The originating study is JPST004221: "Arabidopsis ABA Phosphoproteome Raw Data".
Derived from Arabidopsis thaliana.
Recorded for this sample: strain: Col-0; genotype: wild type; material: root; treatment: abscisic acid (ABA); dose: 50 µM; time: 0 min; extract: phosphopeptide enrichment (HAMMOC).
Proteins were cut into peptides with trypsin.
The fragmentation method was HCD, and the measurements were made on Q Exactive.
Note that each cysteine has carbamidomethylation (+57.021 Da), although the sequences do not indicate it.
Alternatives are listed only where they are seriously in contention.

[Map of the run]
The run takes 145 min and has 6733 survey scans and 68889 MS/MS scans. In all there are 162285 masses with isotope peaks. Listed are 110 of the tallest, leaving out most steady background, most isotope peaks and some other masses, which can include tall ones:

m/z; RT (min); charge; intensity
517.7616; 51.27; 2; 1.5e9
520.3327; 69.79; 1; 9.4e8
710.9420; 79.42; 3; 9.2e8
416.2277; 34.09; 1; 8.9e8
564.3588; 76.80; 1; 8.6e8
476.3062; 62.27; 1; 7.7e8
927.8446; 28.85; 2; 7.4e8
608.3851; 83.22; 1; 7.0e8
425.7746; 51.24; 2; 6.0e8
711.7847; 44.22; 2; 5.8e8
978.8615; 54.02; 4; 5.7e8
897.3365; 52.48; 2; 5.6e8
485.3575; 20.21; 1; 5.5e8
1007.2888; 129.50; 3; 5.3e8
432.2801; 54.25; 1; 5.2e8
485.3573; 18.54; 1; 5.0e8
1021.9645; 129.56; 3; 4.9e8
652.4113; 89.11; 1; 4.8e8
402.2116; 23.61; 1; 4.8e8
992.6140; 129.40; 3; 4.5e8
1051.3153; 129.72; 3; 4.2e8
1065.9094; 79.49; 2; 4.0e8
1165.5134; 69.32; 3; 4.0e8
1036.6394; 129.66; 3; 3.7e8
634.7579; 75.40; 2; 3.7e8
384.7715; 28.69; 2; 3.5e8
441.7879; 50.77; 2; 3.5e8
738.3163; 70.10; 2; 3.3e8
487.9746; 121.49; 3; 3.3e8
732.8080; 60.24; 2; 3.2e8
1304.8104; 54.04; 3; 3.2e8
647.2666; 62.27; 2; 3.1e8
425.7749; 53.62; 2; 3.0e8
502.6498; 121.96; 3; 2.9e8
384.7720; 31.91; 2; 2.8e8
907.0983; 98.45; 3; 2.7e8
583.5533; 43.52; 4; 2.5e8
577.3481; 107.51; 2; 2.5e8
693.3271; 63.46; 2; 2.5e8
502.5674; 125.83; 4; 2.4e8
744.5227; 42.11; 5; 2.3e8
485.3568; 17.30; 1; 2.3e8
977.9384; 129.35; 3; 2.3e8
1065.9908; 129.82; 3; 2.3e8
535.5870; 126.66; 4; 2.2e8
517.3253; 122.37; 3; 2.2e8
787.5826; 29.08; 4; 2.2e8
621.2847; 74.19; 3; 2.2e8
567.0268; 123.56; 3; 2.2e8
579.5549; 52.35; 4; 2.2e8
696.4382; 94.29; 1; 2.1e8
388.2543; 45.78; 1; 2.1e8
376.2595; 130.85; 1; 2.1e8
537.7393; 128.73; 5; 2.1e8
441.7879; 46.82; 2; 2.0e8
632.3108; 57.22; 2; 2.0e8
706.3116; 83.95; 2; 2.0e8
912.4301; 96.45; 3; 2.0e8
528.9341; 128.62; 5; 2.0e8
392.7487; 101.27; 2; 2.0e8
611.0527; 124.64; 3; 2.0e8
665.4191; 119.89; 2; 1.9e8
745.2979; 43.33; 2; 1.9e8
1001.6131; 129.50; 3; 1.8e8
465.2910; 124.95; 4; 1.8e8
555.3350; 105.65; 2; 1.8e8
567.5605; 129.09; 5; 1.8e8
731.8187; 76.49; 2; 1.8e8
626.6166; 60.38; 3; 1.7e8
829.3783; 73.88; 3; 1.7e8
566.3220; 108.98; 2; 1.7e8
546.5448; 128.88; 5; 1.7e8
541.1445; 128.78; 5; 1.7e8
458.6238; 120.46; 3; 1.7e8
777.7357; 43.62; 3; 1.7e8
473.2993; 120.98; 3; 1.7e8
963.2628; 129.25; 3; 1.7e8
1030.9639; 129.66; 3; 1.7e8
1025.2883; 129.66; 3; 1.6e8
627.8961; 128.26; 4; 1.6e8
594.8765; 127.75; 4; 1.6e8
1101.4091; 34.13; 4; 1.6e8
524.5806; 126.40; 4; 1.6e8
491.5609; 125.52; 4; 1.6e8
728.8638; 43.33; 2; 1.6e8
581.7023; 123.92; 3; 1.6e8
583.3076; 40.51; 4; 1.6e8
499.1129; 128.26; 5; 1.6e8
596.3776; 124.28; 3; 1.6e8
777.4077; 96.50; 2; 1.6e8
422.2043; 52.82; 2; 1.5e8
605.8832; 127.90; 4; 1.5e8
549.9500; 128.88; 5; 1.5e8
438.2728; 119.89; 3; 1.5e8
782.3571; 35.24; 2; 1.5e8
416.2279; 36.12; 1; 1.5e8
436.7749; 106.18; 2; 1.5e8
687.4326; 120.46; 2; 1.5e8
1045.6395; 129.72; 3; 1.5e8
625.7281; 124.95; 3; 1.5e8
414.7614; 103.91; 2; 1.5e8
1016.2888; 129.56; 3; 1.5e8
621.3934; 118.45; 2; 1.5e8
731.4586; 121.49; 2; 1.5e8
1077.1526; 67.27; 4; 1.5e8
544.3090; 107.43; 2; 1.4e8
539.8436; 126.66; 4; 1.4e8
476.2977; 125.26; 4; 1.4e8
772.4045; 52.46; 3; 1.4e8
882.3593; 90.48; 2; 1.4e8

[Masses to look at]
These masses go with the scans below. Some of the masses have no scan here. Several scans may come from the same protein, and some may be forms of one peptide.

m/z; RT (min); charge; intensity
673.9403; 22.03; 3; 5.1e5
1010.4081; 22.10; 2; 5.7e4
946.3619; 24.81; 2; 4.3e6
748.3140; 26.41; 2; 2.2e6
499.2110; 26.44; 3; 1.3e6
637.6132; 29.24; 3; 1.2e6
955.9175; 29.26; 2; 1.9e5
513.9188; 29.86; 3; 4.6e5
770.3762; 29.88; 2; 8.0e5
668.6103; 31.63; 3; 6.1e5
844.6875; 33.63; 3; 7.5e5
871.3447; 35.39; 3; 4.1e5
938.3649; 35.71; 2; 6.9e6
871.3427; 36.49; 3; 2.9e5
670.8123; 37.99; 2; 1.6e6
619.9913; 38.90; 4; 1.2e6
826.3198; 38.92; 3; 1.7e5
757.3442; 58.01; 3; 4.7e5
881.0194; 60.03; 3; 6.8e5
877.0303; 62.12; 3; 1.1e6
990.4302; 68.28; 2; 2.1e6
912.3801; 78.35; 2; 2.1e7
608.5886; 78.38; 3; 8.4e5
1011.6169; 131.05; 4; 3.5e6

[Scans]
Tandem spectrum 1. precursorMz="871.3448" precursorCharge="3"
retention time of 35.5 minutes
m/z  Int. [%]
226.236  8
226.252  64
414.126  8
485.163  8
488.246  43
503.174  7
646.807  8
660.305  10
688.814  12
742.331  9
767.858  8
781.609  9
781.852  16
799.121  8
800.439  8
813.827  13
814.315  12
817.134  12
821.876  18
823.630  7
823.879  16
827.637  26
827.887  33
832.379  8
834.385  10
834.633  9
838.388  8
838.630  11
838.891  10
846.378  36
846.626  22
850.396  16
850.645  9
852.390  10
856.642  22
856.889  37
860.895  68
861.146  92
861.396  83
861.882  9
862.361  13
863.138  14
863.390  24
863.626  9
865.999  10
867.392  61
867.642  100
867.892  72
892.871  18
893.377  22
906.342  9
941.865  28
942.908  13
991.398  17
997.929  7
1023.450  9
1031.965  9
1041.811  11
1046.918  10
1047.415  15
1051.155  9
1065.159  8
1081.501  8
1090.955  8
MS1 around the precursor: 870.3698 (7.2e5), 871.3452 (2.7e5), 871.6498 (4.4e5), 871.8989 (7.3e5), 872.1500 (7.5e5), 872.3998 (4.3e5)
Fragment matches: 941.87 (y17++), 893.38 (y17-H3PO4++ iso1), 892.87 (y17-H3PO4++), 991.40 (y18++), 1047.42 (y19-NH3++ iso1), 1046.92 (y19-NH3++), 906.34 (y16++), 742.33 (y14-H3PO4++), 414.13 (b4-H2O+), 1090.96 (y20++), 485.16 (b5-H2O+), 503.17 (b5+)
Proposed peptide: DDNSAQVADDESLGGQTSHS[Phospho]DNNR
Confidence: 0.35
Next best: DDNSAQVADDESLGGQTS[Phospho]HSDNNR (prob. 0.25); DDNSAQVADDES[Phospho]LGGQTSHSDNNR (prob. 0.15); DDNSAQVADDESLGGQT[Phospho]SHSDNNR (prob. 0.15)
Too few site-determining ions to place the modification firmly.

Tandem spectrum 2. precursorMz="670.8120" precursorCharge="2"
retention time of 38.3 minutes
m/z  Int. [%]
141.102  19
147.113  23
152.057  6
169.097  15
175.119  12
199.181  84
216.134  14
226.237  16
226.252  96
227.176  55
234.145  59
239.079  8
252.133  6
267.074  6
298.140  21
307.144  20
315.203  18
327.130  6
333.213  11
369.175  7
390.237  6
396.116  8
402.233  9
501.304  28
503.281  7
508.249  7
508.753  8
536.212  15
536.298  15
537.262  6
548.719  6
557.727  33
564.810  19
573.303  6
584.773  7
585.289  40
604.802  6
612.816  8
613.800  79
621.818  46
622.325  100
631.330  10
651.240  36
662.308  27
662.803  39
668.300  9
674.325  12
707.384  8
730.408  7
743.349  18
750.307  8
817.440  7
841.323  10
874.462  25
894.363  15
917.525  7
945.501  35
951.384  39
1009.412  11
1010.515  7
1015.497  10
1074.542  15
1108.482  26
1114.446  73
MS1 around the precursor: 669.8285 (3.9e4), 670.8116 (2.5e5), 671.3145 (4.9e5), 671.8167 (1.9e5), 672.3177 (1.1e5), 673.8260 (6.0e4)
Fragment matches: 621.82 (precursor-H3PO4++), 945.50 (y10+), 874.46 (y9+), 147.11 (y1+), 298.14 (b3-H3PO4+), 315.20 (y3+), 169.10 (b2-H3PO4+), 1074.54 (y11+), 402.23 (y4+), 239.08 (a2+), 396.12 (b3+), 730.41 (y7+), 369.18 (b4-H3PO4+), 503.28 (y5+), 817.44 (y8+), 267.07 (b2+)
Proposed peptide: S[Phospho]VEAGSNLTSPAK
Confidence: 0.99
Next best: none close

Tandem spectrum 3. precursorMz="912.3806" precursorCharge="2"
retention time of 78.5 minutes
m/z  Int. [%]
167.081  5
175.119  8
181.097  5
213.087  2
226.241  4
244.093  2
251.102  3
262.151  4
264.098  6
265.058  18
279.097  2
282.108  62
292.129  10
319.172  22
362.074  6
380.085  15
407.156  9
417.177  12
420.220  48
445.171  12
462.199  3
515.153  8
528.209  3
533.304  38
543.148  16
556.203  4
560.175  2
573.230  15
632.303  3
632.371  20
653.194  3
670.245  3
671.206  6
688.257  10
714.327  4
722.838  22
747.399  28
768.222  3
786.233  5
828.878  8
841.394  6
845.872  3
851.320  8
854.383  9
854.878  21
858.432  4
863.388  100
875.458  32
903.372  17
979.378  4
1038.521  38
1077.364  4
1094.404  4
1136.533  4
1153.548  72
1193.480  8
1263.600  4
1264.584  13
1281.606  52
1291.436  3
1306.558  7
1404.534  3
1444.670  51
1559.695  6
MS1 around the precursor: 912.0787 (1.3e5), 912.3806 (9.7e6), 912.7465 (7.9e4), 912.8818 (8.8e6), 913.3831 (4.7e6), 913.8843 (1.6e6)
Fragment matches: 863.39 (precursor-H3PO4++), 1153.55 (y10+), 282.11 (b3-H3PO4+), 1281.61 (y11+), 1444.67 (y12+), 420.22 (y4+), 533.30 (y5+), 1038.52 (y9+), 875.46 (y8+), 747.40 (y7+), 722.84 (y12++), 319.17 (y3+), 632.37 (y6+), 265.06 (b2+), 903.37 (precursor-H2O++), 543.15 (b4+), 573.23 (b5-H3PO4+), 380.09 (b3+), 1264.58 (y11-NH3+), 445.17 (b4-H3PO4+), 688.26 (b6-H3PO4+), 292.13 (internal-YQ), 407.16 (internal-DYQ), 515.15 (a4+), 828.88 (y14++), 1193.48 (b10-H3PO4+), 851.32 (b7-H3PO4+), 175.12 (y1+), 1306.56 (b11-H3PO4+), 671.21 (b5+), 1559.70 (y13+), 362.07 (b3-H2O+), 167.08 (b2-H3PO4+), 786.23 (b6+), 262.15 (y2+), 979.38 (b8-H3PO4+), 1263.60 (y11-H2O+), 1077.36 (b8+), 714.33 (y12-NH3++), 1094.40 (b9-H3PO4+), 858.43 (y8-NH3+), 1404.53 (b11+), 632.30 (y11-H2O++), 251.10 (internal-DY-CO), 653.19 (b5-H2O+), 768.22 (b6-H2O+), 279.10 (internal-DY), 244.09 (internal-QD), 213.09 (internal-PD)
Proposed peptide: S[Phospho]PDYQDYQDVITGSR
Confidence: 0.99
Next best: none close

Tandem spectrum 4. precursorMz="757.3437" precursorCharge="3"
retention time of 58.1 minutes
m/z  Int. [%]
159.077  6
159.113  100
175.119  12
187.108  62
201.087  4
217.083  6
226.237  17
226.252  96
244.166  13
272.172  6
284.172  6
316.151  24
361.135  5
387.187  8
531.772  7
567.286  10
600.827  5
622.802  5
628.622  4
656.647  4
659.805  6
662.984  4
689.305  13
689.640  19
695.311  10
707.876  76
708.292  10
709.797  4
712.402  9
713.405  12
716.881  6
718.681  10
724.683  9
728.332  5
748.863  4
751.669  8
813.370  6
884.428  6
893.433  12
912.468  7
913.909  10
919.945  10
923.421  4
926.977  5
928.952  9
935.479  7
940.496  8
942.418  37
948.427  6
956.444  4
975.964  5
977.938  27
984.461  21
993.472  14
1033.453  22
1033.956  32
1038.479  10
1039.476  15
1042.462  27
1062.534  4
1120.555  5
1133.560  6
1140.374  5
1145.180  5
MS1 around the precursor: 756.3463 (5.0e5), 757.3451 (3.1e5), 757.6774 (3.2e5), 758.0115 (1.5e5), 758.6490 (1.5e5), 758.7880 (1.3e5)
Fragment matches: 159.11 (a2+), 187.11 (b2+), 942.42 (y17++), 1033.96 (y19-NH3++), 1042.46 (y19++), 977.94 (y18++), 316.15 (b3+), 1033.45 (y19-H2O++), 993.47 (y19-H3PO4++), 244.17 (y2+), 893.43 (y17-H3PO4++), 695.31 (y19+++), 913.91 (y16++), 928.95 (y18-H3PO4++), 724.68 (precursor-H3PO4+++), 751.67 (precursor-NH3+++), 387.19 (b4+), 813.37 (y14++), 159.08 (internal-AS), 948.43 (y8+), 622.80 (y11++), 728.33 (y20+++), 201.09 (internal-EA)
Proposed peptide: SVEAGSNLTS[Phospho]PAKELHASS[Phospho]PK
Confidence: 0.55
Next best: SVEAGSNLTS[Phospho]PAKELHAS[Phospho]SPK (prob. 0.20); SVEAGSNLT[Phospho]SPAKELHASS[Phospho]PK (prob. 0.10); anything else (prob. 0.15)
Too few site-determining ions to place the modification firmly.

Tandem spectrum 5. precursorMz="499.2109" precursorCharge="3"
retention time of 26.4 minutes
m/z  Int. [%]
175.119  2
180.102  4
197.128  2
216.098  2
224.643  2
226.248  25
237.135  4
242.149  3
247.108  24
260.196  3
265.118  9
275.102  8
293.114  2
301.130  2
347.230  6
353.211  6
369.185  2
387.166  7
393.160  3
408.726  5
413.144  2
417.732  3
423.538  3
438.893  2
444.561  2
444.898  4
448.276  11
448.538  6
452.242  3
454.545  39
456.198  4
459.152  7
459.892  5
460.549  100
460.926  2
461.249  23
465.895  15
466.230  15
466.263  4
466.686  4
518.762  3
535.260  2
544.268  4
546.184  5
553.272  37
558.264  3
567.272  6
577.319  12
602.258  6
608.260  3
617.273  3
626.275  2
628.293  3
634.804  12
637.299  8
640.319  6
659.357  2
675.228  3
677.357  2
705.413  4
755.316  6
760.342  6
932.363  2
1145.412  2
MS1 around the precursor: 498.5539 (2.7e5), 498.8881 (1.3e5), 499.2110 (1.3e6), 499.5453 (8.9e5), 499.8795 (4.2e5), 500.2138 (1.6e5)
Fragment matches: 553.27 (y10-H3PO4++), 461.25 (y8++), 577.32 (y5+), 634.80 (y11-H3PO4++), 448.28 (y4+), 265.12 (a2+), 275.10 (b2-H2O+), 602.26 (y10++), 353.21 (y6++), 347.23 (y3+), 408.73 (y7-H2O++), 705.41 (y6+), 456.20 (y11+++), 518.76 (y9++), 452.24 (y8-H2O++), 417.73 (y7++), 260.20 (y2+), 224.64 (y4++), 626.28 (b11-H3PO4++), 293.11 (b2+)
Proposed peptide: EYS[Phospho]DSEKETSLK
Confidence: 0.95
Next best: none close

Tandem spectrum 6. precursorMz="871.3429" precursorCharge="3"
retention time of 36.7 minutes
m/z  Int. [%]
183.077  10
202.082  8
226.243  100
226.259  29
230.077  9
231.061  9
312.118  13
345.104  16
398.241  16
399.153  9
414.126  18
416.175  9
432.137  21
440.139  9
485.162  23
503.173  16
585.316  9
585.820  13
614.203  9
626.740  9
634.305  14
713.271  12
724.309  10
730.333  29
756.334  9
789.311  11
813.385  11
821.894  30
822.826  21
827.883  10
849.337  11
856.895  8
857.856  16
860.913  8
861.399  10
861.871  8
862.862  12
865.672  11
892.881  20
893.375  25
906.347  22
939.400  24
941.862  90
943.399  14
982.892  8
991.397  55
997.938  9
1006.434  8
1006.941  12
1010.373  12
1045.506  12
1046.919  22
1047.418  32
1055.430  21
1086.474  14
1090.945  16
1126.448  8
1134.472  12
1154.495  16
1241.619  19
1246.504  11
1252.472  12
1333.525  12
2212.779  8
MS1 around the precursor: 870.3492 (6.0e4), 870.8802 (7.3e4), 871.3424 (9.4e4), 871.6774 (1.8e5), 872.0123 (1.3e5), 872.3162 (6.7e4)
Fragment matches: 941.86 (y17++), 991.40 (y18++), 1047.42 (y19-NH3++ iso1), 893.38 (y17-H3PO4++ iso1), 485.16 (b5-H2O+), 906.35 (y16++), 1046.92 (y19-NH3++), 432.14 (b4+), 1055.43 (y19++), 892.88 (y17-H3PO4++), 414.13 (b4-H2O+), 503.17 (b5+), 345.10 (b3+), 1090.95 (y20++), 1154.50 (y11-H3PO4+), 1010.37 (y8+), 713.27 (b7-NH3+), 1252.47 (y11+), 1134.47 (y21++), 1006.94 (y19-H3PO4++ iso1), 865.67 (precursor-NH3+++), 724.31 (y6-H3PO4+), 231.06 (b2+), 230.08 (internal-DN), 614.20 (b6-NH3+), 626.74 (y11++), 1006.43 (y19-H3PO4++), 202.08 (internal-NS), 982.89 (y18-NH3++)
Proposed peptide: DDNSAQVADDESLGGQTSHS[Phospho]DNNR
Confidence: 0.75
Next best: DDNSAQVADDESLGGQTS[Phospho]HSDNNR (prob. 0.10); anything else (prob. 0.15)
Too few site-determining ions to place the modification firmly.

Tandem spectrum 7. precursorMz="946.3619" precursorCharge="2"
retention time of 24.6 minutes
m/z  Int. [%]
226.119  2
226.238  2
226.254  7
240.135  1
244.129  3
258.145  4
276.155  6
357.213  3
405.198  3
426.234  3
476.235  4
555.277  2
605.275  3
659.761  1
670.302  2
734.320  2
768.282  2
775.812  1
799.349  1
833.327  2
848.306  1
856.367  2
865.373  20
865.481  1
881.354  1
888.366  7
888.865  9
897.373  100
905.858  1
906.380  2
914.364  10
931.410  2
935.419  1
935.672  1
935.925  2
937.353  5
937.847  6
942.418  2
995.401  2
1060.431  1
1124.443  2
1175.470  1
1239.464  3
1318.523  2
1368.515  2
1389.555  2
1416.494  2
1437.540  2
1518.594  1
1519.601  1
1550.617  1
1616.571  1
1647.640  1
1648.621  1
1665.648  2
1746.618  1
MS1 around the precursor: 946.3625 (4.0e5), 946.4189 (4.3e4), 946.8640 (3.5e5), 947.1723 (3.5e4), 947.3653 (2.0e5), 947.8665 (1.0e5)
Fragment matches: 897.37 (precursor-H3PO4++), 914.36 (precursor-CH4SO++), 937.85 (precursor-NH3++), 276.16 (y2+), 937.35 (precursor-H2O++), 476.24 (y4+), 258.15 (y2-H2O+), 1239.46 (y10+), 405.20 (y3+), 426.23 (b4-H3PO4+), 244.13 (b2+), 357.21 (b3+), 605.28 (y5+), 670.30 (b6-H3PO4+), 555.28 (b5-H3PO4+), 995.40 (y8+), 1124.44 (y9+), 1368.52 (y11+), 1437.54 (y12-H3PO4+), 734.32 (y6+), 1665.65 (y14-H3PO4+), 768.28 (b6+), 833.33 (y14-H3PO4++), 1318.52 (b11-H3PO4+), 226.12 (b2-H2O+), 1389.56 (b12-H3PO4+), 1416.49 (b11+), 1550.62 (y13-H3PO4+), 1647.64 (b14-H3PO4+), 1519.60 (b13-H3PO4+ iso1), 1518.59 (b13-H3PO4+), 881.35 (y7+), 775.81 (y13-H3PO4++), 1060.43 (b9-H3PO4+), 1175.47 (y10-CH4SO+), 659.76 (b11-H3PO4++), 1616.57 (b13+), 799.35 (b7-H3PO4+)
Proposed peptide: KDLS[Phospho]EDENM[Oxidation]EEAEEK
Confidence: 0.99
Next best: none close

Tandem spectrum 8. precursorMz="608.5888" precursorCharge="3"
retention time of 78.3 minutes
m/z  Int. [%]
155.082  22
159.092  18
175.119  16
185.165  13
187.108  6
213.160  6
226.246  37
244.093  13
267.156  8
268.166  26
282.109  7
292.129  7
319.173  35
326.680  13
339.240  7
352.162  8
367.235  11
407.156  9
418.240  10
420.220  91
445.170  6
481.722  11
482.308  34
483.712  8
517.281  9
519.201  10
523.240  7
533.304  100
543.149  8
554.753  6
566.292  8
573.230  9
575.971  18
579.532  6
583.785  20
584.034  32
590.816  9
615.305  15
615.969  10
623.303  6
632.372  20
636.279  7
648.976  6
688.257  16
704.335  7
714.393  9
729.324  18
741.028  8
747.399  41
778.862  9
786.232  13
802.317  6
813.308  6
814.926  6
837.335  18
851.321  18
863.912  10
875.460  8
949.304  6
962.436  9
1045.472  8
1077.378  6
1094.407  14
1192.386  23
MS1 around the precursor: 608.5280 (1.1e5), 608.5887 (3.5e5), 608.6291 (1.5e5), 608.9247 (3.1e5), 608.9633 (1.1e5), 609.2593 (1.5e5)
Same neutral mass as scan 3, at another charge and at about the same time. The peaks in common include that scan's b6+, y1+, y3+, y4+, y5+, y6+, y7+ and y8+.
Fragment matches: 533.30 (y5+), 420.22 (y4+), 747.40 (y7+), 319.17 (y3+), 1192.39 (b9+), 632.37 (y6+), 851.32 (b7-H3PO4+), 688.26 (b6-H3PO4+), 175.12 (y1+), 1094.41 (b9-H3PO4+), 185.17 (internal-VI-CO), 244.09 (internal-QD), 786.23 (b6+), 573.23 (b5-H3PO4+), 407.16 (internal-DYQ), 267.16 (y5++), 875.46 (y8+), 543.15 (b4+), 292.13 (internal-YQ), 282.11 (b3-H3PO4+), 445.17 (b4-H3PO4+), 949.30 (b7+), 213.16 (internal-VI)
Proposed peptide: S[Phospho]PDYQDYQDVITGSR
Confidence: 0.99
Next best: none close

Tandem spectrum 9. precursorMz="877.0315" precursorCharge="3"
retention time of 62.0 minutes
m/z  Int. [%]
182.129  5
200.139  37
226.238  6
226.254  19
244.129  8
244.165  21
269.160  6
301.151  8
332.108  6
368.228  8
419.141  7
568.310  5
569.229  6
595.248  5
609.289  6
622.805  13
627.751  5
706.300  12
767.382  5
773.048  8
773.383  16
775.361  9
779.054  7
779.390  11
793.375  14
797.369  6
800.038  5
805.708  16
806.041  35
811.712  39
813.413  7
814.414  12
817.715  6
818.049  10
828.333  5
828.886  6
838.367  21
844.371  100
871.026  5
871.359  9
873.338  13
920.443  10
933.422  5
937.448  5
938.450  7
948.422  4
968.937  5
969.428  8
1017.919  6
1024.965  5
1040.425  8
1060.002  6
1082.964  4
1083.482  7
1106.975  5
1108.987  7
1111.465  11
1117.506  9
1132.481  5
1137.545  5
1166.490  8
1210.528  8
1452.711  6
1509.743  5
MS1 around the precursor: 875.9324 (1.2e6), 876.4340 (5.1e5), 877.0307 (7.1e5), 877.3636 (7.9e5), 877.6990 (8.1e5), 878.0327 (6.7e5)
Fragment matches: 844.37 (precursor-H3PO4+++), 200.14 (b2+), 244.17 (y2+), 622.81 (y11++), 871.36 (precursor-NH3+++), 368.23 (b4-H3PO4+), 1166.49 (y21-H3PO4++), 569.23 (y5+), 269.16 (b3-H3PO4+), 1017.92 (y18++), 182.13 (b2-H2O+), 595.25 (b5+), 568.31 (b6-H3PO4+), 871.03 (precursor-H2O+++), 968.94 (y18-H3PO4++), 948.42 (y8+)
Proposed peptide: AKS[Phospho]VEAGS[Phospho]NLTS[Phospho]PAKELHASS[Phospho]PK
Confidence: 0.35
Next best: AKS[Phospho]VEAGSNLT[Phospho]S[Phospho]PAKELHASS[Phospho]PK (prob. 0.30); AKS[Phospho]VEAGS[Phospho]NLT[Phospho]SPAKELHASS[Phospho]PK (prob. 0.05); AKS[Phospho]VEAGS[Phospho]NLTS[Phospho]PAKELHAS[Phospho]SPK (prob. 0.05); anything else (prob. 0.25)
Too few site-determining ions to place the modification firmly.

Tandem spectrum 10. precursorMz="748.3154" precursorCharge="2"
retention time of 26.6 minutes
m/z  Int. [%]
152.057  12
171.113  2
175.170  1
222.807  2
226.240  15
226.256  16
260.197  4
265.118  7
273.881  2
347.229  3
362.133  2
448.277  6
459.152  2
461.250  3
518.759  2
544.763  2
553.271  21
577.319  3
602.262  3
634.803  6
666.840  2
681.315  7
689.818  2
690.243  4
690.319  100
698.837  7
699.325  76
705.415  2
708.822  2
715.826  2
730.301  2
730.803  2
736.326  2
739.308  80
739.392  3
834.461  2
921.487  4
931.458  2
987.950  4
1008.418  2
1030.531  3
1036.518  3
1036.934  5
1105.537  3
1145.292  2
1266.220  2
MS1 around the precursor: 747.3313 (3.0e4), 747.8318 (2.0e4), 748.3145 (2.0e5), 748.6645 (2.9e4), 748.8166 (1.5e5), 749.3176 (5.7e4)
The same neutral mass as scan 5, at another charge and at about the same time. Shared peaks include scan 5's y2+, y3+, y4+, y5+, y6+, y8++, y9++ and y10++.
Fragment matches: 739.31 (precursor-H2O++), 699.33 (precursor-H3PO4++), 553.27 (y10-H3PO4++), 265.12 (a2+), 634.80 (y11-H3PO4++), 448.28 (y4+), 921.49 (y8+), 260.20 (y2+), 1105.54 (y10-H3PO4+), 577.32 (y5+), 1036.52 (y9+), 347.23 (y3+), 602.26 (y10++), 461.25 (y8++), 518.76 (y9++), 834.46 (y7+), 705.42 (y6+), 362.13 (b3-H3PO4+)
Proposed peptide: EYS[Phospho]DSEKETSLK
Confidence: 0.99
Next best: none close

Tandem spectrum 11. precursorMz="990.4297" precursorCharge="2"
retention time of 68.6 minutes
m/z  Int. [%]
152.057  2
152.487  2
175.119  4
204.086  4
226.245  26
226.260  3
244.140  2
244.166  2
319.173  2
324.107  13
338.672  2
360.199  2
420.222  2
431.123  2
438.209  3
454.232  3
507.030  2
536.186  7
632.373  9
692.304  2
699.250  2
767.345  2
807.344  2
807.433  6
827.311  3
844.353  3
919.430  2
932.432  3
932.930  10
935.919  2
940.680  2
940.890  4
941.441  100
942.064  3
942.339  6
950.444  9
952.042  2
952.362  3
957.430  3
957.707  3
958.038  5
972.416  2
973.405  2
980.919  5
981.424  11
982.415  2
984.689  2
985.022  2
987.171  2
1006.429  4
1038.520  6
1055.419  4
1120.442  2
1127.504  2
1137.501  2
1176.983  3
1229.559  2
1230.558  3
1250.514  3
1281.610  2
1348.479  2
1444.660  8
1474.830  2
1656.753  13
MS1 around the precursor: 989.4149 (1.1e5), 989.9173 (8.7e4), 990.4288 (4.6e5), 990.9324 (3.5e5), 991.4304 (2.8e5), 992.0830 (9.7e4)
Relative to scan 3, the neutral mass is about 156.10 Da heavier. The peaks in common include scan 3's y1+, y3+, y4+, y6+, y9+, y11+ and y12+. Moved by the same mass: that scan's b3+ to 536.19 (b4+ here), b4+ to 699.25 (b5+ here), b5+ to 827.31 (b6+ here), b6+ to 942.34 (b7+ here).
Fragment matches: 941.44 (precursor-H3PO4++), 324.11 (b2+), 1656.75 (y14+), 981.42 (precursor-H2O++), 632.37 (y6+), 1444.66 (y12+), 536.19 (b4+), 1038.52 (y9+), 942.34 (b7+), 175.12 (y1+), 827.31 (b6+), 438.21 (b4-H3PO4+), 844.35 (b7-H3PO4+), 1250.51 (b10-H3PO4+), 319.17 (y3+), 244.14 (y2-H2O+), 1348.48 (b10+), 1281.61 (y11+), 699.25 (b5+), 420.22 (y4+)
Proposed peptide: RS[Phospho]PDYQDYQDVITGSR
Confidence: 0.99
Next best: none close

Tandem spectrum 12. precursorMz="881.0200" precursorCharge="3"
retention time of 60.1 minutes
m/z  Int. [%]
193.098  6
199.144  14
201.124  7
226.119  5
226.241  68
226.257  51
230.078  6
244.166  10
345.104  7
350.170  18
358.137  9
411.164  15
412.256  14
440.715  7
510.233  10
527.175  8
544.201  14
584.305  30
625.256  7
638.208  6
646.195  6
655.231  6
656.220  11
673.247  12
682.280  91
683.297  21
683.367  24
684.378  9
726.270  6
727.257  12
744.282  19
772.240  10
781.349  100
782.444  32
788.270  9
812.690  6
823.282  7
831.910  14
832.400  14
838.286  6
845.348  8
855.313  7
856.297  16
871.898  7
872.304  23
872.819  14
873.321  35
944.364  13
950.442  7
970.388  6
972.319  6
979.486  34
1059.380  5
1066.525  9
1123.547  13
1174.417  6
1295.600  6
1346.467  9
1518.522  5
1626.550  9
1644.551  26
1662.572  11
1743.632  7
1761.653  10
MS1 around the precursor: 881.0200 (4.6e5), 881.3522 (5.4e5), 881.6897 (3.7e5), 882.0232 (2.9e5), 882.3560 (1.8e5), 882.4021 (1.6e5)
Fragment matches: 781.35 (y7+), 682.28 (y6+), 873.32 (b9+), 979.49 (y9+), 782.44 (y8-H3PO4+), 584.31 (y6-H3PO4+), 1644.55 (b18-H2O+), 683.37 (y7-H3PO4+), 744.28 (b8+), 856.30 (b9-NH3+), 411.16 (y3+), 544.20 (b6+), 199.14 (internal-VV), 412.26 (y4-H3PO4+), 1123.55 (y11+), 944.36 (b10+), 673.25 (b7+), 727.26 (b8-NH3+), 656.22 (b7-NH3+), 1662.57 (b18+), 510.23 (y4+), 1761.65 (b19+), 244.17 (y2+), 1066.53 (y10+), 1346.47 (b14+), 358.14 (b4+), 527.18 (b6-NH3+), 440.72 (y8++), 855.31 (b9-H2O+), 625.26 (y5+), 1743.63 (b19-H2O+), 345.10 (internal-DGDG), 1295.60 (y13+), 230.08 (internal-ND), 1174.42 (b12+), 726.27 (b8-H2O+), 655.23 (b7-H2O+), 1518.52 (b16+), 1059.38 (b11+)
Proposed peptide: GANDGEEAEADDGDGDGSVVVGDVS[Phospho]PK
Confidence: 0.99
Next best: none close

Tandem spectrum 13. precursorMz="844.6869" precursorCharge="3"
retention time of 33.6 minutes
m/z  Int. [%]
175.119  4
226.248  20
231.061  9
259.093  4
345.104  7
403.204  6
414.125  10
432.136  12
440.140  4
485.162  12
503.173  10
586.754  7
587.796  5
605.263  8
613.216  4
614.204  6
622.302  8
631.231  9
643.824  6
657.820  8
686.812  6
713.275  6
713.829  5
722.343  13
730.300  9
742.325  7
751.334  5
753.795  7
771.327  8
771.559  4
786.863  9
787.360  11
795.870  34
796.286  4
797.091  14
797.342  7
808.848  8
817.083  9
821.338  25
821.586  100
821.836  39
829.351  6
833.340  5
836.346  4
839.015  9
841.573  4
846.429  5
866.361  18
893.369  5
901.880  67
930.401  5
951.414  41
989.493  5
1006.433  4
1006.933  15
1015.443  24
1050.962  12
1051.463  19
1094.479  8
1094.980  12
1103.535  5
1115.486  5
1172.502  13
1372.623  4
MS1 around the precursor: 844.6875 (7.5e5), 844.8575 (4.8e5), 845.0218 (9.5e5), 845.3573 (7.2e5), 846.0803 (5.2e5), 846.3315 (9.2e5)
Fragment matches: 901.88 (y17++), 951.41 (y18++), 1015.44 (y19++), 1051.46 (y20++ iso1), 866.36 (y16++), 1006.93 (y19-NH3++), 1172.50 (y11+), 485.16 (b5-H2O+), 1050.96 (y20++), 432.14 (b4+), 1094.98 (y21++ iso1), 414.13 (b4-H2O+), 503.17 (b5+), 631.23 (b6+), 730.30 (b7+), 231.06 (b2+), 839.02 (precursor-NH3+++), 808.85 (y15++), 605.26 (y5+), 1094.48 (y21++), 345.10 (b3+), 742.33 (y6+), 586.75 (y11++), 713.28 (b7-NH3+), 403.20 (y3+), 686.81 (y13++), 829.35 (y7+), 614.20 (b6-NH3+), 893.37 (y17-NH3++), 930.40 (y8+), 1115.49 (y10+), 751.33 (y14++), 613.22 (b6-H2O+), 1006.43 (y19-H2O++), 1372.62 (y13+), 175.12 (y1+)
Proposed peptide: DDNSAQVADDESLGGQTSHSDNNR
Confidence: 0.99
Next best: none close

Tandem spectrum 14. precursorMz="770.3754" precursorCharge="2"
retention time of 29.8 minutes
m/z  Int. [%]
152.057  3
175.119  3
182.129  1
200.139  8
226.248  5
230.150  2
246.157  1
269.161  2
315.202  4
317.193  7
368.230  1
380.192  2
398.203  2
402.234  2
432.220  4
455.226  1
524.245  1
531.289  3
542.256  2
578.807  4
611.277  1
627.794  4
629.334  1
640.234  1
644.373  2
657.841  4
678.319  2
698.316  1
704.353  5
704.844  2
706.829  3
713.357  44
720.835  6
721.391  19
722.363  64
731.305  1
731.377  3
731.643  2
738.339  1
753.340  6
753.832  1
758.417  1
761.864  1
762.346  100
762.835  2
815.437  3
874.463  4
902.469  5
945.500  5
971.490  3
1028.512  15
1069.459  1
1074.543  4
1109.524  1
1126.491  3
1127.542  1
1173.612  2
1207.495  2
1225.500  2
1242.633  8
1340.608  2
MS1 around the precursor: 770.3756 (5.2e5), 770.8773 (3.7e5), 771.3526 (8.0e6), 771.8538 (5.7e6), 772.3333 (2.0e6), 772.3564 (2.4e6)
Compared with scan 2, this peptide measures about 199.13 Da heavier. The peaks in common include scan 2's y3+, y4+, y9+, y10+ and y11+.
Fragment matches: 721.39 (precursor-H3PO4++), 200.14 (b2+), 1242.63 (y13-H3PO4+), 945.50 (y10+), 1074.54 (y11+), 315.20 (y3+), 874.46 (y9+), 402.23 (y4+), 1173.61 (y12+), 1340.61 (y13+), 269.16 (b3-H3PO4+), 182.13 (b2-H2O+), 368.23 (b4-H3PO4+), 761.86 (precursor-NH3++)
Proposed peptide: AKS[Phospho]VEAGSNLTSPAK
Confidence: 0.99
Next best: none close

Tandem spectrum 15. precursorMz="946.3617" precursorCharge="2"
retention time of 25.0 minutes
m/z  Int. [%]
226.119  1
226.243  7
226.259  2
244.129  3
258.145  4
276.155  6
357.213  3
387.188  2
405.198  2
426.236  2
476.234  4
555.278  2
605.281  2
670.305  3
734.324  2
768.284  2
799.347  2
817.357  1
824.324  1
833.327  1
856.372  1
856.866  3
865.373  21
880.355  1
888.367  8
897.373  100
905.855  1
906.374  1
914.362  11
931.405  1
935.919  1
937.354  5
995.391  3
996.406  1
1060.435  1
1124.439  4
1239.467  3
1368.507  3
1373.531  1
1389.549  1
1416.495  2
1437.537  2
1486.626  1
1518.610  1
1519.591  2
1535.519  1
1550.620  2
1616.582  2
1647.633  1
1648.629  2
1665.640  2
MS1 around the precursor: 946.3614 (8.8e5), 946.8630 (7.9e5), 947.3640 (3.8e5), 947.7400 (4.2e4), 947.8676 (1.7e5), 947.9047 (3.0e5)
Same precursor as scan 7 and at about the same time. Recurring here: scan 7's y3+, y4+, y5+, y6+, y8+, y9+, y10+ and y11+.
Fragment matches: 897.37 (precursor-H3PO4++), 914.36 (precursor-CH4SO++), 276.16 (y2+), 937.35 (precursor-H2O++), 1124.44 (y9+), 258.15 (y2-H2O+), 476.23 (y4+), 1239.47 (y10+), 357.21 (b3+), 995.39 (y8+), 1368.51 (y11+), 670.31 (b6-H3PO4+), 244.13 (b2+), 605.28 (y5+), 1665.64 (y14-H3PO4+), 734.32 (y6+), 426.24 (b4-H3PO4+), 405.20 (y3+), 1437.54 (y12-H3PO4+), 555.28 (b5-H3PO4+), 768.28 (b6+), 387.19 (y3-H2O+), 1416.50 (b11+), 799.35 (b7-H3PO4+), 1648.63 (b14-H3PO4+ iso1), 1550.62 (y13-H3PO4+), 1616.58 (b13+), 1060.44 (b9-H3PO4+), 1518.61 (b13-H3PO4+), 1647.63 (b14-H3PO4+), 817.36 (y7-CH4SO+), 1389.55 (b12-H3PO4+), 833.33 (y14-H3PO4++), 1535.52 (y12+), 824.32 (b14-H3PO4++), 226.12 (b2-H2O+), 931.41 (y8-CH4SO+)
Proposed peptide: KDLS[Phospho]EDENM[Oxidation]EEAEEK
Confidence: 0.99
Next best: none close

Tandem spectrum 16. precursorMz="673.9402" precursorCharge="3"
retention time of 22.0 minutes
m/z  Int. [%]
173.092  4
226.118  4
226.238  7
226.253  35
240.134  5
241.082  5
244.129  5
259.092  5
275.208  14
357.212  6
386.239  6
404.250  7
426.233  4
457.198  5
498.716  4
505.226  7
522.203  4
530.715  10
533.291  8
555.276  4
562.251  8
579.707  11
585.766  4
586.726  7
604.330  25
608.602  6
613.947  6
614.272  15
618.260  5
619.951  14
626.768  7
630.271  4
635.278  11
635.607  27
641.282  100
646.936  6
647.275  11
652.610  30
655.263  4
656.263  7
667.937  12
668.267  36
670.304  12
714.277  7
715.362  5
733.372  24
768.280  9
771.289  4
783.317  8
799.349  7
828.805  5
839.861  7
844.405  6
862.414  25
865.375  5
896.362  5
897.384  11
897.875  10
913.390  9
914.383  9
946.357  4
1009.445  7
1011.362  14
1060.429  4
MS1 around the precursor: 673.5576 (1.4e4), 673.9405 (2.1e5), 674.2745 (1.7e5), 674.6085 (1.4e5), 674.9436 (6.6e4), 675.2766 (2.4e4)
Relative to scan 7, the neutral mass is about 128.09 Da heavier. Recurring here: scan 7's b2+, b3+ and b6+. Shifted by that mass: that scan's y2+ to 404.25 (y3+ here), y3+ to 533.29 (y4+ here), y4+ to 604.33 (y5+ here), y5+ to 733.37 (y6+ here), y6+ to 862.41 (y7+ here).
Fragment matches: 641.28 (precursor-H3PO4+++), 668.27 (precursor-NH3+++), 652.61 (precursor-CH4SO+++), 604.33 (y5+), 862.41 (y7+), 733.37 (y6+), 275.21 (y2+), 1011.36 (b8+), 670.30 (b6-H3PO4+), 667.94 (precursor-H2O+++), 579.71 (b9++), 897.38 (y15-H3PO4++), 530.72 (b9-H3PO4++), 913.39 (b8-H3PO4+), 768.28 (b6+), 783.32 (y13-H3PO4++), 562.25 (y9++), 533.29 (y4+), 799.35 (b7-H3PO4+), 404.25 (y3+), 505.23 (y8++), 626.77 (y10++), 839.86 (y14-H3PO4++), 1009.45 (y8+), 844.41 (y7-H2O+), 357.21 (b3+), 386.24 (y3-H2O+), 457.20 (b8-H3PO4++), 244.13 (b2+), 618.26 (y10-NH3++), 259.09 (internal-EE), 715.36 (y6-H2O+), 241.08 (internal-EE-H2O), 226.12 (b2-H2O+), 1060.43 (b9-H3PO4+), 426.23 (b4-H3PO4+), 555.28 (b5-H3PO4+), 946.36 (y15++)
Proposed peptide: KDLS[Phospho]EDENM[Oxidation]EEAEEKK
Confidence: 0.99
Next best: none close

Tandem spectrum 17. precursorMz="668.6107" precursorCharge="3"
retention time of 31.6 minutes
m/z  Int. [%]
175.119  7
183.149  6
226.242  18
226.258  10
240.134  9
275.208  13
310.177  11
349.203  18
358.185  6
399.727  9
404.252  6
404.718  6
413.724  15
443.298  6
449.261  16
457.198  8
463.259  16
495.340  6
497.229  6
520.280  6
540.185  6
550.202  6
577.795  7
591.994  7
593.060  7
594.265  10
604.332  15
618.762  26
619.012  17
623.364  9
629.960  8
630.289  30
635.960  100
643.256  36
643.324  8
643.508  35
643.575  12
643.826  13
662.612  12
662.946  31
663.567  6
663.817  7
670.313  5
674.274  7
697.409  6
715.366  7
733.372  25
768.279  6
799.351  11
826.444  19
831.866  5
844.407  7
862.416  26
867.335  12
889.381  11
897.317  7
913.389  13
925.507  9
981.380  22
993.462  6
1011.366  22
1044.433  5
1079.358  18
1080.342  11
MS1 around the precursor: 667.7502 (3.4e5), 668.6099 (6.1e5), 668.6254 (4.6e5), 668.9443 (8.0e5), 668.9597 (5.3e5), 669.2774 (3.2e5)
Relative to scan 16, this peptide measures about 15.99 Da lighter. Recurring here: scan 16's b6+, b8+, y2+, y3+, y5+, y6+ and y7+. Moved by the same mass, divided by the ion's charge: that scan's y8+ to 993.46, y8++ to 497.23.
Fragment matches: 635.96 (precursor-H3PO4+++), 862.42 (y7+), 733.37 (y6+), 1011.37 (b8+), 604.33 (y5+), 275.21 (y2+), 913.39 (b8-H3PO4+), 662.61 (precursor-H2O+++), 799.35 (b7-H3PO4+), 889.38 (y15-H3PO4++), 457.20 (b8-H3PO4++), 897.32 (b7+), 715.37 (y6-H2O+), 844.41 (y7-H2O+), 497.23 (y8++), 768.28 (b6+), 404.25 (y3+), 358.19 (y6-H2O++), 993.46 (y8+), 1044.43 (b9-H3PO4+), 831.87 (y14-H3PO4++), 670.31 (b6-H3PO4+)
Proposed peptide: KDLS[Phospho]EDENMEEAEEKK
Confidence: 0.99
Next best: none close

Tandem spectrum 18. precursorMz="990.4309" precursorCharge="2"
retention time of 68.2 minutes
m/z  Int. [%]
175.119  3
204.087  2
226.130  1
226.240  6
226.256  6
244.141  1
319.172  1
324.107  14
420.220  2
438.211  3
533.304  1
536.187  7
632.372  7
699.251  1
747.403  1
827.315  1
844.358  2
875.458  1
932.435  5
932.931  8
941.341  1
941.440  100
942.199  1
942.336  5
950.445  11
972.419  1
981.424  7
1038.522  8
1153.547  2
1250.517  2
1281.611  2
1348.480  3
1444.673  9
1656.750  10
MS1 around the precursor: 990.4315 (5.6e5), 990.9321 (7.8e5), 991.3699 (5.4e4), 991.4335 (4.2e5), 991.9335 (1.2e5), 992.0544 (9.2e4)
Same precursor as scan 11 and at about the same time. Recurring here: scan 11's y1+, y3+, y4+, y6+, y9+, y11+, y12+ and y14+.
Fragment matches: 941.44 (precursor-H3PO4++), 324.11 (b2+), 1656.75 (y14+), 1444.67 (y12+), 1038.52 (y9+), 981.42 (precursor-H2O++), 536.19 (b4+), 632.37 (y6+), 942.34 (b7+), 438.21 (b4-H3PO4+), 175.12 (y1+), 1348.48 (b10+), 844.36 (b7-H3PO4+), 1250.52 (b10-H3PO4+), 420.22 (y4+), 1153.55 (y10+), 1281.61 (y11+), 827.32 (b6+), 226.13 (b2-H3PO4+), 533.30 (y5+), 699.25 (b5+), 747.40 (y7+), 875.46 (y8+), 244.14 (y2-H2O+), 319.17 (y3+)
Proposed peptide: RS[Phospho]PDYQDYQDVITGSR
Confidence: 0.99
Next best: none close

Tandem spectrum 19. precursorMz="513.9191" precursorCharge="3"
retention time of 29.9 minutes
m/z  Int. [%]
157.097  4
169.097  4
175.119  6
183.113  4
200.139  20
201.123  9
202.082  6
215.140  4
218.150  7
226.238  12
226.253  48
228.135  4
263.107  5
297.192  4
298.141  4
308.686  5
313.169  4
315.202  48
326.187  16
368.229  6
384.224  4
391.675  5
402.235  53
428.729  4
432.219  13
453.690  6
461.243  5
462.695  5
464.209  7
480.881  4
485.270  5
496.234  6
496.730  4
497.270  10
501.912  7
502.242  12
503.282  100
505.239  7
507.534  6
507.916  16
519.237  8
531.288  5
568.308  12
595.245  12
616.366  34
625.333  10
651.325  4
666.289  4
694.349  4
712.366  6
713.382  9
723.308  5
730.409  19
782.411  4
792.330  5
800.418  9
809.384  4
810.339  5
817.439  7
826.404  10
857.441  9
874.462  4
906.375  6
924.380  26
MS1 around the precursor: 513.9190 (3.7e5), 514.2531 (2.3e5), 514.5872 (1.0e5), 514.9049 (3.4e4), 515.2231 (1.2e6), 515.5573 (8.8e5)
The same neutral mass as scan 14, at another charge and at about the same time. Shared peaks include scan 14's b2+, y3+, y4+ and y9+.
Fragment matches: 503.28 (y5+), 402.24 (y4+), 315.20 (y3+), 616.37 (y6+), 924.38 (b9+), 200.14 (b2+), 730.41 (y7+), 507.92 (precursor-H2O+++), 568.31 (b6-H3PO4+), 595.25 (b5+), 625.33 (b7-H3PO4+), 497.27 (b5-H3PO4+), 826.40 (b9-H3PO4+), 800.42 (y8-NH3+), 713.38 (y7-NH3+), 201.12 (y2-NH3+), 857.44 (y9-NH3+), 519.24 (b10++), 817.44 (y8+), 218.15 (y2+), 906.38 (b9-H2O+), 712.37 (b8-H3PO4+), 202.08 (internal-SN), 368.23 (b4-H3PO4+), 453.69 (b9-H2O++), 462.70 (b9++), 792.33 (b8-H2O+), 810.34 (b8+), 308.69 (y6++), 485.27 (y5-H2O+), 723.31 (b7+), 169.10 (internal-PA), 228.14 (internal-NL), 183.11 (b2-NH3+), 428.73 (y9-H2O++), 297.19 (y3-H2O+), 666.29 (b6+), 874.46 (y9+), 313.17 (b7-H3PO4++), 384.22 (y4-H2O+), 215.14 (internal-LT)
Proposed peptide: AKS[Phospho]VEAGSNLTSPAK
Confidence: 0.99
Next best: none close

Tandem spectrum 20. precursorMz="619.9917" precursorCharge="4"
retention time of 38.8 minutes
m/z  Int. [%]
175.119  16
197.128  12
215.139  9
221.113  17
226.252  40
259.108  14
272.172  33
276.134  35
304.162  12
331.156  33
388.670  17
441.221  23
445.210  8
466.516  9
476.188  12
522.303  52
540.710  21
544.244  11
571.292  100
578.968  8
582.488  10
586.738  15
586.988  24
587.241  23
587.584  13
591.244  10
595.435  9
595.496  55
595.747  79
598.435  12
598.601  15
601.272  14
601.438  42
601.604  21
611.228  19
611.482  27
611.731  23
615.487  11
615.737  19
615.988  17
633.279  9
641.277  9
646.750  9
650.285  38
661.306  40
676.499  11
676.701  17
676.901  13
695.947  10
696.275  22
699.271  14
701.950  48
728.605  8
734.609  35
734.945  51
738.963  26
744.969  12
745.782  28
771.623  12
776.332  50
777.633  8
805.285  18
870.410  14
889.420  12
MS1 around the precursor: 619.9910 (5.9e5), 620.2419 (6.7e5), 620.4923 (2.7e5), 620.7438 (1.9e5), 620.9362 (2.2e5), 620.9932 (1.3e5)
Fragment matches: 595.75 (precursor-H3PO4++++ iso1), 595.50 (precursor-H3PO4++++), 734.95 (y18+++ iso1), 776.33 (y6+), 661.31 (y5+), 650.29 (y11-H3PO4++), 276.13 (b2+), 734.61 (y18+++), 331.16 (y5++), 745.78 (b13-H3PO4++), 441.22 (y3+), 540.71 (b9++), 615.74 (precursor-NH3++++), 388.67 (y6++), 221.11 (y3++), 615.99 (precursor-NH3++++ iso1), 175.12 (y1+), 259.11 (b2-NH3+), 699.27 (y11++), 889.42 (y7+), 476.19 (b8++), 304.16 (y2+), 544.24 (y9-H3PO4++), 615.49 (precursor-H2O++++), 466.52 (y11+++), 646.75 (b11++), 445.21 (y7++)
Proposed peptide: FQDNDHGHEPDS[Phospho]ELDGYHER
Confidence: 0.99
Next best: none close

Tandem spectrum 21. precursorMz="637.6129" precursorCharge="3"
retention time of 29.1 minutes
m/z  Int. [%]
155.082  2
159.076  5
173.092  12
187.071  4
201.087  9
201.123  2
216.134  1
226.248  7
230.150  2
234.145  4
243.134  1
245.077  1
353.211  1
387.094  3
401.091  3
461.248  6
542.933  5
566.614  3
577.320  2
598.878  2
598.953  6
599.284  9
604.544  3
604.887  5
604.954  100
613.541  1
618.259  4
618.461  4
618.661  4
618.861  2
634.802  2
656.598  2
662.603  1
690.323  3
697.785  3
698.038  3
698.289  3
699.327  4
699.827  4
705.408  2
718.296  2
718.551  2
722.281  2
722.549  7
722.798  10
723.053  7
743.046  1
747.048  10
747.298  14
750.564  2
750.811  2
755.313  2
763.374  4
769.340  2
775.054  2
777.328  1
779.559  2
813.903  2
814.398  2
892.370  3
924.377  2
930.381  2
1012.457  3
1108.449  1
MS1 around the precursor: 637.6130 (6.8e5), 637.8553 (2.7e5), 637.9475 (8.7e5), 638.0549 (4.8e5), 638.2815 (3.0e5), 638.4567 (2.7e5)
Relative to scan 10, this peptide measures about 415.20 Da heavier. The peaks in common include scan 10's y5+, y6+ and y8++.
Fragment matches: 604.95 (precursor-H3PO4+++), 173.09 (internal-AT), 461.25 (y8++), 159.08 (a2+), 699.83 (y12-H3PO4++ iso1), 763.37 (y13-H3PO4++), 699.33 (y12-H3PO4++), 187.07 (b2+), 892.37 (b8-H3PO4+), 155.08 (internal-AT-H2O), 230.15 (internal-TK), 705.41 (y6+), 814.40 (y14-H3PO4++ iso1), 577.32 (y5+), 201.12 (internal-SL), 634.80 (y11-H3PO4++), 813.90 (y14-H3PO4++), 353.21 (y6++), 1108.45 (b10-H3PO4+)
Proposed peptide: DATKEYS[Phospho]DSEKETSLK
Confidence: 0.95
Next best: none close

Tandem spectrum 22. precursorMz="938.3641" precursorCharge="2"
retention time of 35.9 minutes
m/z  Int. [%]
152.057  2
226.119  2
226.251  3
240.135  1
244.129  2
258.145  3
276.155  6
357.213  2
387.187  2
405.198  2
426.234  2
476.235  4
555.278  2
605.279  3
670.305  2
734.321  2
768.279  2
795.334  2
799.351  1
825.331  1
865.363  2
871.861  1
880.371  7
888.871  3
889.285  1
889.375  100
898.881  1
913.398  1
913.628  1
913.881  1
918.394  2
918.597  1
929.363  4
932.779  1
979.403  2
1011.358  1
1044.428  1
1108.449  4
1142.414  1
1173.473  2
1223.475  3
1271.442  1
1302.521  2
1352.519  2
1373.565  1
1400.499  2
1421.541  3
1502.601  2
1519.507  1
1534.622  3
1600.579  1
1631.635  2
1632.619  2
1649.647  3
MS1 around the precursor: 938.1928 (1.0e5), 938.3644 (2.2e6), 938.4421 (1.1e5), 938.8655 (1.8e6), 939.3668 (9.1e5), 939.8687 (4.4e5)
Against scan 15, the neutral mass is about 16.00 Da lighter. Shared peaks include that scan's b2+, b3+, b6+, y2+, y3+, y4+, y5+ and y6+. Shifted by that mass: scan 15's b11+ to 1400.50, b13+ to 1600.58, y8+ to 979.40, y9+ to 1108.45, y10+ to 1223.48.
Fragment matches: 889.38 (precursor-H3PO4++), 276.16 (y2+), 476.24 (y4+), 929.36 (precursor-H2O++), 1108.45 (y9+), 258.15 (y2-H2O+), 605.28 (y5+), 1649.65 (y14-H3PO4+), 1223.48 (y10+), 1421.54 (y12-H3PO4+), 1534.62 (y13-H3PO4+), 1502.60 (b13-H3PO4+), 357.21 (b3+), 734.32 (y6+), 979.40 (y8+), 244.13 (b2+), 1352.52 (y11+), 670.31 (b6-H3PO4+), 865.36 (y7+), 405.20 (y3+), 226.12 (b2-H2O+), 1302.52 (b11-H3PO4+), 1631.64 (b14-H3PO4+), 1173.47 (b10-H3PO4+), 426.23 (b4-H3PO4+), 1400.50 (b11+), 387.19 (y3-H2O+), 768.28 (b6+), 555.28 (b5-H3PO4+), 1600.58 (b13+), 1044.43 (b9-H3PO4+), 1373.57 (b12-H3PO4+), 1271.44 (b10+), 913.40 (b8-H3PO4+), 1519.51 (y12+), 799.35 (b7-H3PO4+), 1142.41 (b9+), 1011.36 (b8+), 825.33 (y14-H3PO4++)
Proposed peptide: KDLS[Phospho]EDENMEEAEEK
Confidence: 0.99
Next best: none close

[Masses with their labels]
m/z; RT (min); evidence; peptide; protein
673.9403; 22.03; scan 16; KDLS[Phospho]EDENM[Oxidation]EEAEEKK; MYN8.5
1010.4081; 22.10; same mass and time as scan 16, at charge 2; KDLS[Phospho]EDENM[Oxidation]EEAEEKK; MYN8.5
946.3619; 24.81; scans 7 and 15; KDLS[Phospho]EDENM[Oxidation]EEAEEK; MYN8.5
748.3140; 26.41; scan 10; EYS[Phospho]DSEKETSLK; MYN8.5
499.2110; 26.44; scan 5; EYS[Phospho]DSEKETSLK; MYN8.5
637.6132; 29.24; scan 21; DATKEYS[Phospho]DSEKETSLK; MYN8.5
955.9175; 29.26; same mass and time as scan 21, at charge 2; DATKEYS[Phospho]DSEKETSLK; MYN8.5
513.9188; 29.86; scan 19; AKS[Phospho]VEAGSNLTSPAK; MYN8.5
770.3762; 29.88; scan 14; AKS[Phospho]VEAGSNLTSPAK; MYN8.5
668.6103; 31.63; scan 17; KDLS[Phospho]EDENMEEAEEKK; MYN8.5
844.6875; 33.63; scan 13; DDNSAQVADDESLGGQTSHSDNNR; MYN8.5
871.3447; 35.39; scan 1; DDNSAQVADDESLGGQTSHS[Phospho]DNNR (site uncertain); MYN8.5
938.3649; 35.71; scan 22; KDLS[Phospho]EDENMEEAEEK; MYN8.5
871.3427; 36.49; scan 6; DDNSAQVADDESLGGQTSHS[Phospho]DNNR (site uncertain); MYN8.5
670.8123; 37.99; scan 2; S[Phospho]VEAGSNLTSPAK; MYN8.5
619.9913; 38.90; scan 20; FQDNDHGHEPDS[Phospho]ELDGYHER; MYN8.5
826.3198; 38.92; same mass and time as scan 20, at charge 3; FQDNDHGHEPDS[Phospho]ELDGYHER; MYN8.5
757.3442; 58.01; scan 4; SVEAGSNLTS[Phospho]PAKELHASS[Phospho]PK (uncertain); MYN8.5, if the peptide is right
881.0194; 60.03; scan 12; GANDGEEAEADDGDGDGSVVVGDVS[Phospho]PK; MYN8.5
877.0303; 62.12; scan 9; AKS[Phospho]VEAGS[Phospho]NLTS[Phospho]PAKELHASS[Phospho]PK (only a guess); MYN8.5, if the peptide is right
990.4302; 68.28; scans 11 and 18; RS[Phospho]PDYQDYQDVITGSR; MYN8.5
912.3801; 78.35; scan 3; S[Phospho]PDYQDYQDVITGSR; MYN8.5
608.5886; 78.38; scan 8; S[Phospho]PDYQDYQDVITGSR; MYN8.5
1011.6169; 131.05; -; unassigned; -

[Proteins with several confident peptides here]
- Scans 1, 2, 3, 5, 6, 7, 8, 10, 11, 12, 13, 14, 15, 16, 17, 18, 19, 20, 21 and 22: 11 peptides of LOW protein: zinc finger CCCH domain protein (MYN8.5, Q9LV05). These scans cover residues 14-29, 284-303, 426-441, 786-824 and 1114-1156 of its 1181 residues. Scans 4 and 9 may belong here too.